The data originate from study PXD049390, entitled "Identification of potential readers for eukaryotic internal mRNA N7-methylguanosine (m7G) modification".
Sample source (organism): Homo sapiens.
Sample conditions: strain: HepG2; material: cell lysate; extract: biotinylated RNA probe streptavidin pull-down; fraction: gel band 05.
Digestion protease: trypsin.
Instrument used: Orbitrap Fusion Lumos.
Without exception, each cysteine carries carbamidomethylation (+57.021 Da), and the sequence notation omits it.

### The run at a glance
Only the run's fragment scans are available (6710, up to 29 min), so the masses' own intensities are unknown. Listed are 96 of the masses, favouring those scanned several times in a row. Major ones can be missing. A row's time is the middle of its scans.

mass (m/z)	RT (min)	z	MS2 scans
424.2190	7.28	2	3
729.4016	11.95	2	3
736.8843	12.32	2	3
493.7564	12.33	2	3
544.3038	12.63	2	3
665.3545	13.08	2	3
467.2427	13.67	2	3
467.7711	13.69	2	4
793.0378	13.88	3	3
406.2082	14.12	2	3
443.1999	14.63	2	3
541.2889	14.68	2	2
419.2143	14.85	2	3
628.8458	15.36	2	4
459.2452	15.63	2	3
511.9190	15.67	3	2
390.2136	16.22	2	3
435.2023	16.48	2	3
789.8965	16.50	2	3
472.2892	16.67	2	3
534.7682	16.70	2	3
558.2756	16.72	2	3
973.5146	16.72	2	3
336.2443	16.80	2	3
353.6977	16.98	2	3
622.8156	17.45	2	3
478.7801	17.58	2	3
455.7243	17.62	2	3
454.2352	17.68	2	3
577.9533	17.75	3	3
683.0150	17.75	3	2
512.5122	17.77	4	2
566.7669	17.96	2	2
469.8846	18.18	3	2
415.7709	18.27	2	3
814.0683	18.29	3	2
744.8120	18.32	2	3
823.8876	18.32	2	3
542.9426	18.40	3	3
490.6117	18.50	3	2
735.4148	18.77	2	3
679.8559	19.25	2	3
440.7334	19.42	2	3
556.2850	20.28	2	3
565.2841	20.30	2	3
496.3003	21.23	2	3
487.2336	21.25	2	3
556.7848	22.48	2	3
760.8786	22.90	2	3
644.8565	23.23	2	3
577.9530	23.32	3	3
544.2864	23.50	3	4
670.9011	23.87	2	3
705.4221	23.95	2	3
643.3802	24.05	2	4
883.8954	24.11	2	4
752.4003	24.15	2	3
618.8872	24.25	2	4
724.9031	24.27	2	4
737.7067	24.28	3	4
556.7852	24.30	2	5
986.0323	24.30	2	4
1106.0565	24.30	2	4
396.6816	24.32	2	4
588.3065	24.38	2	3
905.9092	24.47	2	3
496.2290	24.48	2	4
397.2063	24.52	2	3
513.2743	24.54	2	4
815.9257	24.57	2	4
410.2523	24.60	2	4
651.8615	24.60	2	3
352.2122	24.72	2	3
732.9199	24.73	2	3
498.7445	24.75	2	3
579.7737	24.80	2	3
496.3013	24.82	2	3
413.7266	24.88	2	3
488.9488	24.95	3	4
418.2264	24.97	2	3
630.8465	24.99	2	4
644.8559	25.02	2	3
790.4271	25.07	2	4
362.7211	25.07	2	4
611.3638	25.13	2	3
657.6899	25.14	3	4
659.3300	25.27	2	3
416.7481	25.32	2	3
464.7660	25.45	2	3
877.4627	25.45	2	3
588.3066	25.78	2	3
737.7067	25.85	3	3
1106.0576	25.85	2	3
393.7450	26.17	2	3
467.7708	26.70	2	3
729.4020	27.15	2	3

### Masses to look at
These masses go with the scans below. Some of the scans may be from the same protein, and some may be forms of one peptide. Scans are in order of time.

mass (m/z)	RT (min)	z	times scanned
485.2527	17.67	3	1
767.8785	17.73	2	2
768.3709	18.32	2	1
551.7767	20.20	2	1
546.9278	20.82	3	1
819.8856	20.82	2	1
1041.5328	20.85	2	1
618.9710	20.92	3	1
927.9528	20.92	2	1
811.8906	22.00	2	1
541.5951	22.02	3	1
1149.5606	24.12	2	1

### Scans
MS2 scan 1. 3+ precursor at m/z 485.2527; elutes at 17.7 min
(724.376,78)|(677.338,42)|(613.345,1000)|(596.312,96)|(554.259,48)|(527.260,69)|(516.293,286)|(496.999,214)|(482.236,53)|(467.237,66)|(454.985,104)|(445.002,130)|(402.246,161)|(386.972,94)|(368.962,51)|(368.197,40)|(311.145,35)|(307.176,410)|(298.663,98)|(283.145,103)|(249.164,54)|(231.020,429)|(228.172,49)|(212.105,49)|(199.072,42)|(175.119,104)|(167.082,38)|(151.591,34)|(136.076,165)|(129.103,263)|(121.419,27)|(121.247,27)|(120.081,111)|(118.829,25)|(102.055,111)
Annotated peaks: 175.12 y_1 +R, 402.25 y_3 +NL, 516.29 y_4 +N, 613.35 y_5 +P, 307.18 y_5(2+), 228.17 b_2 +VK, 596.31 y_5-NH3, 298.66 y_5-NH3(2+), 724.38 y_6-H2O, 212.11 int. PN, 102.06 E immonium, 120.08 F immonium, 136.08 Y immonium
Proposed sequence: VKFYSSEPNNLR, probability 0.90

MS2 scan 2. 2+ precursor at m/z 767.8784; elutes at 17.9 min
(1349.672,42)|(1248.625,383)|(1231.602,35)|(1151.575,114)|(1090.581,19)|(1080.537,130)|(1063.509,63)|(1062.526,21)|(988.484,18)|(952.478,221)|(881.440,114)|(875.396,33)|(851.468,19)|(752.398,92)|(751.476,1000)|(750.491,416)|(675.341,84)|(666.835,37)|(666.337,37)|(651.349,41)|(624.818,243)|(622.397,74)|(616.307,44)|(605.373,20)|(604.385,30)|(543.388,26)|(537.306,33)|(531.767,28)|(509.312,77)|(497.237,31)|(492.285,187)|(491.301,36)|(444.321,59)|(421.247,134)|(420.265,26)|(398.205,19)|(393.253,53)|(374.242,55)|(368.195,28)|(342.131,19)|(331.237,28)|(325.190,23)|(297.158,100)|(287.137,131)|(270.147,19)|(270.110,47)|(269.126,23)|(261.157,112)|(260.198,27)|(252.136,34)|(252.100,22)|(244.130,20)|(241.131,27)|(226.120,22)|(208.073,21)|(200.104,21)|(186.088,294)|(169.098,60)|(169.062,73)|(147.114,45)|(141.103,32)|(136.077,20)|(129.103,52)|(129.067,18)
Annotated peaks: 147.11 y_1 +K, 261.16 y_2 +N, 374.24 y_3 +L, 537.31 y_4 +Y, 651.35 y_5 +N, 752.40 y_6 +T, 881.44 y_7 +E, 952.48 y_8 +A, 1080.54 y_9 +Q, 1151.58 y_10 +A, 1248.63 y_11 +P, 624.82 y_11(2+), 1349.67 y_12 +T, 675.34 y_12(2+), 186.09 b_2 +GQ, 287.14 b_3 +T, 129.10 y_1-H2O, 244.13 y_2-NH3, 1062.53 y_9-H2O, 1063.51 y_9-NH3, 531.77 y_9-H2O(2+), 1231.60 y_11-NH3, 616.31 y_11-NH3(2+), 666.34 y_12-H2O(2+), 666.84 y_12-NH3(2+), 169.06 b_2-NH3, 269.13 b_3-H2O, 270.11 b_3-NH3, 141.10 int. PA-CO, 169.10 int. PA, 200.10 int. AQ, 252.14 int. TPA-H2O, 270.15 int. TPA, 297.16 int. PAQ, 368.20 int. PAQA, 398.21 int. QTPA, 497.24 int. PAQAE, 136.08 Y immonium
Proposed sequence: GQTPAQAETNYLNK, probability 0.99

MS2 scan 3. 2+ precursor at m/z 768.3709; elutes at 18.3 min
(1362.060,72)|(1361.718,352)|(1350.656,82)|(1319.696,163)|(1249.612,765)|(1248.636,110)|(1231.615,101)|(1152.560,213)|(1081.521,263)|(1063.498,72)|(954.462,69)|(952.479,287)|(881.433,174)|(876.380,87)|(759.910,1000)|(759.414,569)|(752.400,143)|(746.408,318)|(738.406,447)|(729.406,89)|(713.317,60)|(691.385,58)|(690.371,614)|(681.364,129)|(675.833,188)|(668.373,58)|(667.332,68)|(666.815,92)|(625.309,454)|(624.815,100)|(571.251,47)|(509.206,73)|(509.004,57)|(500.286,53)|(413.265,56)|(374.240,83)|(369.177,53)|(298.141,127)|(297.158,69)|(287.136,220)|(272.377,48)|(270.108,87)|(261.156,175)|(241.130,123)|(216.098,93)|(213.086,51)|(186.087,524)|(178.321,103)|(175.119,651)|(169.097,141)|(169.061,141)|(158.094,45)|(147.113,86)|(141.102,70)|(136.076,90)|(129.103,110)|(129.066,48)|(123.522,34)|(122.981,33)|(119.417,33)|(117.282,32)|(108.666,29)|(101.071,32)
Relative to scan 2, this peptide measures about 0.98 Da heavier. The peaks in common include that scan's b_2, b_3, y_1, y_2, y_3, y_6, y_7 and y_8. Moved by the same mass, divided by the ion's charge: scan 2's y_9 to 1081.52, y_10 to 1152.56, y_11 to 1249.61, y_11(2+) to 625.31, y_12 to 1350.66.
Annotated peaks: 147.11 y_1 +K, 261.16 y_2 +N, 374.24 y_3 +L, 752.40 y_6 +TNY, 881.43 y_7 +E, 952.48 y_8 +A, 1081.52 y_9 +Q(deam), 1152.56 y_10 +A, 1249.61 y_11 +P, 625.31 y_11(2+), 1350.66 y_12 +T, 675.83 y_12(2+), 186.09 b_2 +GQ, 287.14 b_3 +T, 129.10 y_1-H2O, 1063.50 y_9-H2O, 169.06 b_2-NH3, 270.11 b_3-NH3, 158.09 a_2, 298.14 int. PAQ(deam), 369.18 int. PAQ(deam)A, 101.07 Q immonium, 136.08 Y immonium
Proposed sequence: GQTPAQ(deam)AETNYLNK, probability 0.99

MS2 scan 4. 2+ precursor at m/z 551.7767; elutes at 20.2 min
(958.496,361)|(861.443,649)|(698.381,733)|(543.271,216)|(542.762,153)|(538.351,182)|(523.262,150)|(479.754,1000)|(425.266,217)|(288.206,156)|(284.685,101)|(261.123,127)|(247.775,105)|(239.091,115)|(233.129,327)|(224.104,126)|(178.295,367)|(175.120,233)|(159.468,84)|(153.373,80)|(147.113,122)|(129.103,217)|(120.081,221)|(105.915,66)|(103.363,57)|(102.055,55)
Annotated peaks: 175.12 y_1 +R, 288.21 y_2 +L, 425.27 y_3 +H, 538.35 y_4 +L, 698.38 y_5 +C, 861.44 y_6 +Y, 958.50 y_7 +P, 479.75 y_7(2+), 523.26 y_8(2+) +S, 224.10 b_3-H2O, 543.27 precursor-NH3(2+), 233.13 int. PY-CO, 261.12 int. PY
Proposed sequence: GSPYCLHLR, probability 0.99

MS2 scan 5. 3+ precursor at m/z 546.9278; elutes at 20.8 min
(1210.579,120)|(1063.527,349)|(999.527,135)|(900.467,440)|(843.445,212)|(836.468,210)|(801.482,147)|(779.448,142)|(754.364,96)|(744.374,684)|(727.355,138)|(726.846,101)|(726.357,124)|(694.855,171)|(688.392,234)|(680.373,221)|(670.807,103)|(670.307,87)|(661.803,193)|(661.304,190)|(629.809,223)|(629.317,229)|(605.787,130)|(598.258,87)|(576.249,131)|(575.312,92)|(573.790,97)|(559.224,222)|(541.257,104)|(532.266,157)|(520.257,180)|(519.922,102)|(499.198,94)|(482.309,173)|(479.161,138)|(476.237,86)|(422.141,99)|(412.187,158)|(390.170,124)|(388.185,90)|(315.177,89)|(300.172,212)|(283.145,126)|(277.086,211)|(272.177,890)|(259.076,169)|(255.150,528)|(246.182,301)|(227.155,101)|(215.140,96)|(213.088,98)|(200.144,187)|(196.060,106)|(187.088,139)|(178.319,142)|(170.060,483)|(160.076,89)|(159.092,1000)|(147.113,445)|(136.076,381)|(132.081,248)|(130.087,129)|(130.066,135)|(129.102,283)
Annotated peaks: 147.11 y_1 +K, 246.18 y_2 +V, 482.31 y_4 +HV, 315.18 y_5(2+) +M(ox), 744.37 y_6 +D, 843.45 y_7 +V, 900.47 y_8 +G, 1063.53 y_9 +Y, 532.27 y_9(2+), 1210.58 y_10 +M(ox), 605.79 y_10(2+), 670.31 y_11(2+) +E, 726.85 y_12(2+) +L, 300.17 b_2 +WL, 576.25 b_4 +EM(ox), 129.10 y_1-H2O, 130.09 y_1-NH3, 680.37 y_6-CH4SO, 726.36 y_6-H2O, 727.36 y_6-NH3, 779.45 y_7-CH4SO, 836.47 y_8-CH4SO, 999.53 y_9-CH4SO, 573.79 y_10-CH4SO(2+), 661.30 y_11-H2O(2+), 272.18 a_2, 541.26 precursor-NH3(3+), 259.08 int. EM(ox)-H2O, 277.09 int. EM(ox), 390.17 int. LEM(ox), 499.20 int. VDM(ox)H, 136.08 Y immonium, 159.09 W immonium, 661.80 y_11-H2O(2+) iso1, 670.81 y_11(2+) iso1
Proposed sequence: WLEM(ox)YGVDM(ox)HVVK, probability 0.99

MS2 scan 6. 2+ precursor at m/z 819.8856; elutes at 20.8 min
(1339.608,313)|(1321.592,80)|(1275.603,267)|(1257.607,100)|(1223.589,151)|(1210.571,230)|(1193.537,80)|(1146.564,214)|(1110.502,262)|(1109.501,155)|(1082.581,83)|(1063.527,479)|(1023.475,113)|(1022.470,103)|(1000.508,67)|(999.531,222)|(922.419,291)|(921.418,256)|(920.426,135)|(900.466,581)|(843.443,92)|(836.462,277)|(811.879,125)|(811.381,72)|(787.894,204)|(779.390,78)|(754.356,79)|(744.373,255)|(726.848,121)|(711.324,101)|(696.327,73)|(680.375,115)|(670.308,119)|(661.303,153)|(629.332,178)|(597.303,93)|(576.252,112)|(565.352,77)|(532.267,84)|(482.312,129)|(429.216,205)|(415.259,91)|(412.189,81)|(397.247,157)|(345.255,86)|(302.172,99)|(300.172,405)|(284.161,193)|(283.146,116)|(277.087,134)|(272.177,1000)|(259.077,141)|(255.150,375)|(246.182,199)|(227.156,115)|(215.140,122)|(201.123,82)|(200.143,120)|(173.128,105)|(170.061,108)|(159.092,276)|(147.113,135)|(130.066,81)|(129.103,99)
The same neutral mass as scan 5, at another charge and at about the same time. The peaks in common include scan 5's y_6, y_7, y_8, y_9, y_9(2+), y_10, y_11(2+) and y_12(2+).
Annotated peaks: 147.11 y_1 +K, 246.18 y_2 +V, 345.26 y_3 +V, 482.31 y_4 +H, 744.37 y_6 +DM(ox), 843.44 y_7 +V, 900.47 y_8 +G, 1063.53 y_9 +Y, 532.27 y_9(2+), 1210.57 y_10 +M(ox), 1339.61 y_11 +E, 670.31 y_11(2+), 726.85 y_12(2+) +L, 300.17 b_2 +WL, 429.22 b_3 +E, 576.25 b_4 +M(ox), 129.10 y_1-H2O, 565.35 y_5-CH4SO, 680.38 y_6-CH4SO, 836.46 y_8-CH4SO, 999.53 y_9-CH4SO, 1146.56 y_10-CH4SO, 1193.54 y_10-NH3, 1275.60 y_11-CH4SO, 1321.59 y_11-H2O, 661.30 y_11-H2O(2+), 272.18 a_2, 787.89 precursor-CH4SO(2+), 811.38 precursor-NH3(2+), 259.08 int. EM(ox)-H2O, 277.09 int. EM(ox), 159.09 W immonium, 811.88 precursor-NH3(2+) iso1
Proposed sequence: WLEM(ox)YGVDM(ox)HVVK, probability 0.99

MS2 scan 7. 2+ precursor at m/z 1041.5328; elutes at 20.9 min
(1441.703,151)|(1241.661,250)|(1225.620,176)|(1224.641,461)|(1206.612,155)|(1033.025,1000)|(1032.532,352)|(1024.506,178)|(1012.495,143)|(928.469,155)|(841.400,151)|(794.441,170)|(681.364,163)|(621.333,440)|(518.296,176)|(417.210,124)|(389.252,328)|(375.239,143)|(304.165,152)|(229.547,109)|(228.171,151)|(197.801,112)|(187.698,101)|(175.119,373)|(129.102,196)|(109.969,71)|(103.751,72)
Compared with scan 1, the neutral mass is about 628.31 Da heavier. Shared peaks include scan 1's b_2 and y_1. Moved by the same mass, divided by the ion's charge: scan 1's y_5 to 1241.66 (y_10 here), y_5(2+) to 621.33 (y_10(2+) here).
Annotated peaks: 175.12 y_1 +R, 389.25 y_3 +LT, 518.30 y_4 +E, 1241.66 y_10, 621.33 y_10(2+), 228.17 b_2 +VK, 375.24 b_3 +F, 1224.64 y_10-NH3, 1032.53 precursor-H2O(2+), 1033.03 precursor-NH3(2+)
Proposed sequence: VKFYSSEPNNLREELTR, probability 0.90

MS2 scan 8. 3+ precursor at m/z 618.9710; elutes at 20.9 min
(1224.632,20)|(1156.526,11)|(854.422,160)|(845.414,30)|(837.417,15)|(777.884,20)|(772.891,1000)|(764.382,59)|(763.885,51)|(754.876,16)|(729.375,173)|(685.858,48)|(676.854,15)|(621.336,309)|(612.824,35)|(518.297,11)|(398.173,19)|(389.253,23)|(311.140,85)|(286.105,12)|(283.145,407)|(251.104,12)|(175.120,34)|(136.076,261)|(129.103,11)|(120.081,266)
Against scan 7, the neutral mass is about 227.16 Da lighter. The peaks in common include that scan's y_1, y_3, y_4 and y_10(2+).
Annotated peaks: 175.12 y_1 +R, 389.25 y_3 +LT, 518.30 y_4 +E, 621.34 y_10(2+), 685.86 y_11(2+) +E, 729.38 y_12(2+) +S, 772.89 y_13(2+) +S, 854.42 y_14(2+) +Y, 311.14 b_2 +FY, 398.17 b_3 +S, 1224.63 y_10-NH3, 612.82 y_10-NH3(2+), 676.85 y_11-H2O(2+), 763.89 y_13-H2O(2+), 764.38 y_13-NH3(2+), 845.41 y_14-H2O(2+), 283.15 a_2, 251.10 int. YS, 120.08 F immonium, 136.08 Y immonium
Proposed sequence: FYSSEPNNLREELTR, probability 0.99

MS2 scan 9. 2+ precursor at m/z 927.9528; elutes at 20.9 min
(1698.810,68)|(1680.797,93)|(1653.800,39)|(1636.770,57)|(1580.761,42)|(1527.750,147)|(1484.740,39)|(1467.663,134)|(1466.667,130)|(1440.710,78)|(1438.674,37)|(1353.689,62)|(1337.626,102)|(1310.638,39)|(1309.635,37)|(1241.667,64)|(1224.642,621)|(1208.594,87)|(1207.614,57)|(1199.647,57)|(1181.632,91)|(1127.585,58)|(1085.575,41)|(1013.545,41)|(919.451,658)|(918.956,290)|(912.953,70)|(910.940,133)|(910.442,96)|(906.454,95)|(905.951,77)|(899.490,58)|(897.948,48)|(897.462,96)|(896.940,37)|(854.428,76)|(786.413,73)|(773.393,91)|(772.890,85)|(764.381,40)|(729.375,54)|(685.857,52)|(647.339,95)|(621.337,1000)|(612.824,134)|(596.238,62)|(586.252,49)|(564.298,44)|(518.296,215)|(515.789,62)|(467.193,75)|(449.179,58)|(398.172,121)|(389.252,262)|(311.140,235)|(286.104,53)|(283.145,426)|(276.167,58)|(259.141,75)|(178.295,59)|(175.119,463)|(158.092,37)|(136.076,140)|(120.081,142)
Same neutral mass as scan 8, in a different charge state and at about the same time. The peaks in common include that scan's y_1, y_3, y_4, y_10(2+), y_11(2+), y_12(2+), y_13(2+) and y_14(2+).
Annotated peaks: 175.12 y_1 +R, 276.17 y_2 +T, 389.25 y_3 +L, 518.30 y_4 +E, 647.34 y_5 +E, 515.79 y_8(2+) +NLR, 1241.67 y_10 +PN, 621.34 y_10(2+), 685.86 y_11(2+) +E, 729.38 y_12(2+) +S, 772.89 y_13(2+) +S, 854.43 y_14(2+) +Y, 311.14 b_2 +FY, 398.17 b_3 +S, 1337.63 b_11, 1466.67 b_12 +E, 1680.80 b_14 +LT, 158.09 y_1-NH3, 259.14 y_2-NH3, 786.41 y_6-NH3, 899.49 y_7-NH3, 1013.55 y_8-NH3, 1127.59 y_9-NH3, 564.30 y_9-NH3(2+), 1224.64 y_10-NH3, 612.82 y_10-NH3(2+), 1353.69 y_11-NH3, 1440.71 y_12-NH3, 1527.75 y_13-NH3, 764.38 y_13-NH3(2+), 467.19 b_4-H2O, 596.24 b_5-H2O, 283.15 a_2, 1438.67 a_12, 918.96 precursor-H2O(2+), 919.45 precursor-NH3(2+), 120.08 F immonium, 136.08 Y immonium, 773.39 y_13(2+) iso1, 1467.66 b_12 iso1
Proposed sequence: FYSSEPNNLREELTR, probability 0.99

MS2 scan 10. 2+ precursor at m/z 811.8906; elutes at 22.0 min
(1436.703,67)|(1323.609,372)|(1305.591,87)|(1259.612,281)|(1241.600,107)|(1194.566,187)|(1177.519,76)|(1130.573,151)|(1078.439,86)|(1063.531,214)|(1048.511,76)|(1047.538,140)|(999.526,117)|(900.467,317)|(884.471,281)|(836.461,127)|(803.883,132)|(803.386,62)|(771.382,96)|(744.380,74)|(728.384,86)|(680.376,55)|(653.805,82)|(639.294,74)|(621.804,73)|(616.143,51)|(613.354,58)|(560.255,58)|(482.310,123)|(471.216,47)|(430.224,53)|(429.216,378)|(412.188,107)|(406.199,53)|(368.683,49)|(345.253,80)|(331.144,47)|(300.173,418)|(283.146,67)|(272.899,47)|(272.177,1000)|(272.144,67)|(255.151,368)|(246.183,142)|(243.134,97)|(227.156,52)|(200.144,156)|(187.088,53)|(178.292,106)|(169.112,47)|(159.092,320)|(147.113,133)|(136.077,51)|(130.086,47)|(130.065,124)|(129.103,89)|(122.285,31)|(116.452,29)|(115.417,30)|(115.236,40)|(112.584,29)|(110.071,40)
Relative to scan 6, this peptide measures about 15.99 Da lighter. The peaks in common include scan 6's b_3, y_1, y_2, y_3, y_4, y_6, y_8 and y_9. Moved by the same mass: scan 6's b_4 to 560.26, y_10 to 1194.57, y_11 to 1323.61.
Annotated peaks: 147.11 y_1 +K, 246.18 y_2 +V, 345.25 y_3 +V, 482.31 y_4 +H, 744.38 y_6 +DM(ox), 900.47 y_8 +GV, 1063.53 y_9 +Y, 1194.57 y_10 +M, 1323.61 y_11 +E, 1436.70 y_12 +L, 300.17 b_2 +WL, 429.22 b_3 +E, 560.26 b_4 +M, 129.10 y_1-H2O, 130.09 y_1-NH3, 680.38 y_6-CH4SO, 999.53 y_9-CH4SO, 1130.57 y_10-CH4SO, 1177.52 y_10-NH3, 1259.61 y_11-CH4SO, 1305.59 y_11-H2O, 653.81 y_11-NH3(2+), 272.18 a_2, 803.39 precursor-NH3(2+), 243.13 int. LE, 110.07 H immonium, 136.08 Y immonium, 159.09 W immonium
Proposed sequence: WLEMYGVDM(ox)HVVK, probability 0.65 or WLEM(ox)YGVDMHVVK, probability 0.30
The site of the modification is ambiguous.

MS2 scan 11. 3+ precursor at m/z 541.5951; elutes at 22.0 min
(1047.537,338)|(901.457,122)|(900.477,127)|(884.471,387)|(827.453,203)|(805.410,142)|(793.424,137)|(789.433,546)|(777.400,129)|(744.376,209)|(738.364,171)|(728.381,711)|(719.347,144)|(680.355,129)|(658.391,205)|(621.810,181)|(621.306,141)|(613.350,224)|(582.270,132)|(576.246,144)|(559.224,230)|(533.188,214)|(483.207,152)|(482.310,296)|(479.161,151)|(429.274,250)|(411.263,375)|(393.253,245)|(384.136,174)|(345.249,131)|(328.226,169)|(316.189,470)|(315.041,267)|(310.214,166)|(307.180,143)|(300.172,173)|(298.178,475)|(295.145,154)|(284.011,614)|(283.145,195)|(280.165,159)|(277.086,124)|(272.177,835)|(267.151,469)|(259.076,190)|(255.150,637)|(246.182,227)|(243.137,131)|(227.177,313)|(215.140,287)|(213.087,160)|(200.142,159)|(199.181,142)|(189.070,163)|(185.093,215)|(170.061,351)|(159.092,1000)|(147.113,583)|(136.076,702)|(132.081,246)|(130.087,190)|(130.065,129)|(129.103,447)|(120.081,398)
Against scan 6, the neutral mass is about 15.99 Da lighter. Shared peaks include that scan's b_2, b_4, y_1, y_2, y_3 and y_4. Shifted by that mass: that scan's y_6 to 728.38, y_7 to 827.45, y_8 to 884.47, y_9 to 1047.54.
Annotated peaks: 147.11 y_1 +K, 246.18 y_2 +V, 345.25 y_3 +V, 482.31 y_4 +H, 613.35 y_5 +M, 307.18 y_5(2+), 728.38 y_6 +D, 827.45 y_7 +V, 884.47 y_8 +G, 1047.54 y_9 +Y, 300.17 b_2 +WL, 576.25 b_4 +EM(ox), 129.10 y_1-H2O, 130.09 y_1-NH3, 328.23 y_3-NH3, 272.18 a_2, 384.14 int. DMH, 483.21 int. VDMH, 136.08 Y immonium, 159.09 W immonium
Proposed sequence: WLEM(ox)YGVDMHVVK, probability 0.99

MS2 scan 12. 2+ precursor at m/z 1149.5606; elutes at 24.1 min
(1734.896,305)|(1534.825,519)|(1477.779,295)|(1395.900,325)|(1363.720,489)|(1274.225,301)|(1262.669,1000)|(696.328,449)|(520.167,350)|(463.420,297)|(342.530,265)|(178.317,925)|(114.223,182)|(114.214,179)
Annotated peaks: 696.33 y_6, 1262.67 y_12, 1363.72 y_13 +T
Proposed sequence: DGNDYSLGLTPTGVLVFEGDTK, probability 0.60

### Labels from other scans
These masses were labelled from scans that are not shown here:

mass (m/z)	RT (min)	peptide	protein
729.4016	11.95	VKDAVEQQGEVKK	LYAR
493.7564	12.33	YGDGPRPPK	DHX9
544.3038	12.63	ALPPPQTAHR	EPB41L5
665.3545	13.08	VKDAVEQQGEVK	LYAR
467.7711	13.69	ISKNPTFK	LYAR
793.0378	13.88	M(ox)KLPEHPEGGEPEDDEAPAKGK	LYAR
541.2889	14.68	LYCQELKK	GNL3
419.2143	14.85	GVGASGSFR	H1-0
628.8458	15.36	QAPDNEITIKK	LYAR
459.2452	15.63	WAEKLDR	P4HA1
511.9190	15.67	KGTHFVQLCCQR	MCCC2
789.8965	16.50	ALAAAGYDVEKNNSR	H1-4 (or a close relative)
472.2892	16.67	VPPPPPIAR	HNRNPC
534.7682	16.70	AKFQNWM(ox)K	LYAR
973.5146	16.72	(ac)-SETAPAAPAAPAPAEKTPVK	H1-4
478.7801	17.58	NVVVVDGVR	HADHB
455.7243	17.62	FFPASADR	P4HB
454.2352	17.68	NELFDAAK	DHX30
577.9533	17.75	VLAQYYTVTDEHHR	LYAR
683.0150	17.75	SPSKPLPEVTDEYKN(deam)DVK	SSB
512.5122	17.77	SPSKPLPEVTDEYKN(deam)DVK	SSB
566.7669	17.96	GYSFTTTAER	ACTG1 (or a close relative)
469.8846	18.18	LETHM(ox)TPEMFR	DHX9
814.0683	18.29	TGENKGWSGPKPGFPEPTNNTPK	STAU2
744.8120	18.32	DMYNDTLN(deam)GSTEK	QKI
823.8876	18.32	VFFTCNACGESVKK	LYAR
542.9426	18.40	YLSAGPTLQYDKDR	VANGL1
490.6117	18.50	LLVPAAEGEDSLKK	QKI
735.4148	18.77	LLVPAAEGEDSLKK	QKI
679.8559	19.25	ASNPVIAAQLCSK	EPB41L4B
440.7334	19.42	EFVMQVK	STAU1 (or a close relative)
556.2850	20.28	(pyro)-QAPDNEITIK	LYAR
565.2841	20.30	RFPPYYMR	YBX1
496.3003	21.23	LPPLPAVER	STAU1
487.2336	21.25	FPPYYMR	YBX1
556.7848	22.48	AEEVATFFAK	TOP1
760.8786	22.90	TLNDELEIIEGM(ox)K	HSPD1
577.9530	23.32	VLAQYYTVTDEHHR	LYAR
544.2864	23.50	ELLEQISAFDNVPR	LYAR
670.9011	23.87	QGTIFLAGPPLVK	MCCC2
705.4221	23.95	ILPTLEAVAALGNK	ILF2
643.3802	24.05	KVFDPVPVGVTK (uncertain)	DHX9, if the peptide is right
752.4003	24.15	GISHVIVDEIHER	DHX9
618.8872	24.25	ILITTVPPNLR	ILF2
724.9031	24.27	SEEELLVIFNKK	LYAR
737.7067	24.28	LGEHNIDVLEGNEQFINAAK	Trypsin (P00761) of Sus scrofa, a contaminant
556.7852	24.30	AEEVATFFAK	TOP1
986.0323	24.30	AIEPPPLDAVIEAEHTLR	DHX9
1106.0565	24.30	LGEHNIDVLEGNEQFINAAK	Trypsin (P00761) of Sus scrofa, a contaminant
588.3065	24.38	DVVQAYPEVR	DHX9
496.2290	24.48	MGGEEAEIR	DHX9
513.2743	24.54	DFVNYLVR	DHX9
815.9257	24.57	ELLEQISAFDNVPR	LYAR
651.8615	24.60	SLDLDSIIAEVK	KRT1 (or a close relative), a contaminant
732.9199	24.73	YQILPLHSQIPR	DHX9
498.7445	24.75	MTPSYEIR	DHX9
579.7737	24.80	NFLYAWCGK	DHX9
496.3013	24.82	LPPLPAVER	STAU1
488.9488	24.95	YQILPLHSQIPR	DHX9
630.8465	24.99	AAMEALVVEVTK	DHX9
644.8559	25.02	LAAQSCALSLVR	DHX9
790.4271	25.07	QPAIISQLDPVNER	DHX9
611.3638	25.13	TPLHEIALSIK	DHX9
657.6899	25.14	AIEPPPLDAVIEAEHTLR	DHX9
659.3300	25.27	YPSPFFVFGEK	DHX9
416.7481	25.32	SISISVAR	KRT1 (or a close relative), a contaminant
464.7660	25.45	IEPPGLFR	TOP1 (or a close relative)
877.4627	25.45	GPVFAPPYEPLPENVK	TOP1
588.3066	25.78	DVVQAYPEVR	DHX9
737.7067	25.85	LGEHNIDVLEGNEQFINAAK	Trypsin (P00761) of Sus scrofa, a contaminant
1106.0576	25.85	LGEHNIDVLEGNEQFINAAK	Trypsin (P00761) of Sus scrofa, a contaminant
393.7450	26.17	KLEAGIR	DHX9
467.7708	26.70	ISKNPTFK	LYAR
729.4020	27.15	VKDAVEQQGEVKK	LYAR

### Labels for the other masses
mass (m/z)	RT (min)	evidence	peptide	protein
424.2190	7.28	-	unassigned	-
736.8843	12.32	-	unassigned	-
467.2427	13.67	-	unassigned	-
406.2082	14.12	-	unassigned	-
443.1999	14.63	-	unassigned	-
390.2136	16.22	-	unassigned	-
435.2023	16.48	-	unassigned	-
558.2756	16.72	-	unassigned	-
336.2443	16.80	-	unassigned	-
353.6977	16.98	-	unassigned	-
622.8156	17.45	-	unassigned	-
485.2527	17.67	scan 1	VKFYSSEPNNLR	EPB41L5
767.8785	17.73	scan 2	GQTPAQAETNYLNK	EPB41L5
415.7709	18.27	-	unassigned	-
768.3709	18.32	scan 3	GQTPAQ(deam)AETNYLNK	EPB41L5
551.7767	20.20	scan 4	GSPYCLHLR	EPB41L5
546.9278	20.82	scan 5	WLEM(ox)YGVDM(ox)HVVK	EPB41L5
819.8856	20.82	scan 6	WLEM(ox)YGVDM(ox)HVVK	EPB41L5
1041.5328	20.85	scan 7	VKFYSSEPNNLREELTR	EPB41L5
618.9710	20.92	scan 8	FYSSEPNNLREELTR	EPB41L5
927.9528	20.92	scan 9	FYSSEPNNLREELTR	EPB41L5
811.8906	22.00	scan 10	WLEMYGVDM(ox)HVVK (site uncertain)	EPB41L5
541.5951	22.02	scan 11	WLEM(ox)YGVDMHVVK	EPB41L5
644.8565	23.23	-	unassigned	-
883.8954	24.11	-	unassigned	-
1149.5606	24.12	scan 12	DGNDYSLGLTPTGVLVFEGDTK (uncertain)	EPB41L5, if the peptide is right
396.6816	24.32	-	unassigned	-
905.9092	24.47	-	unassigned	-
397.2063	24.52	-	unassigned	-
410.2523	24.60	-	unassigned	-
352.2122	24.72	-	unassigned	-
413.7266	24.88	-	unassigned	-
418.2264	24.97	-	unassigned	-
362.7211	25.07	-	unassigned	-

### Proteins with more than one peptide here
- Scans 1, 2, 3, 4, 5, 6, 7, 8, 9, 10 and 11: 6 peptides of Band 4.1-like protein 5 (EPB41L5, Q9HCM4). These scans cover residues 111-136, 210-223 and 226-238 of its 733 residues. Scan 12 may belong here too.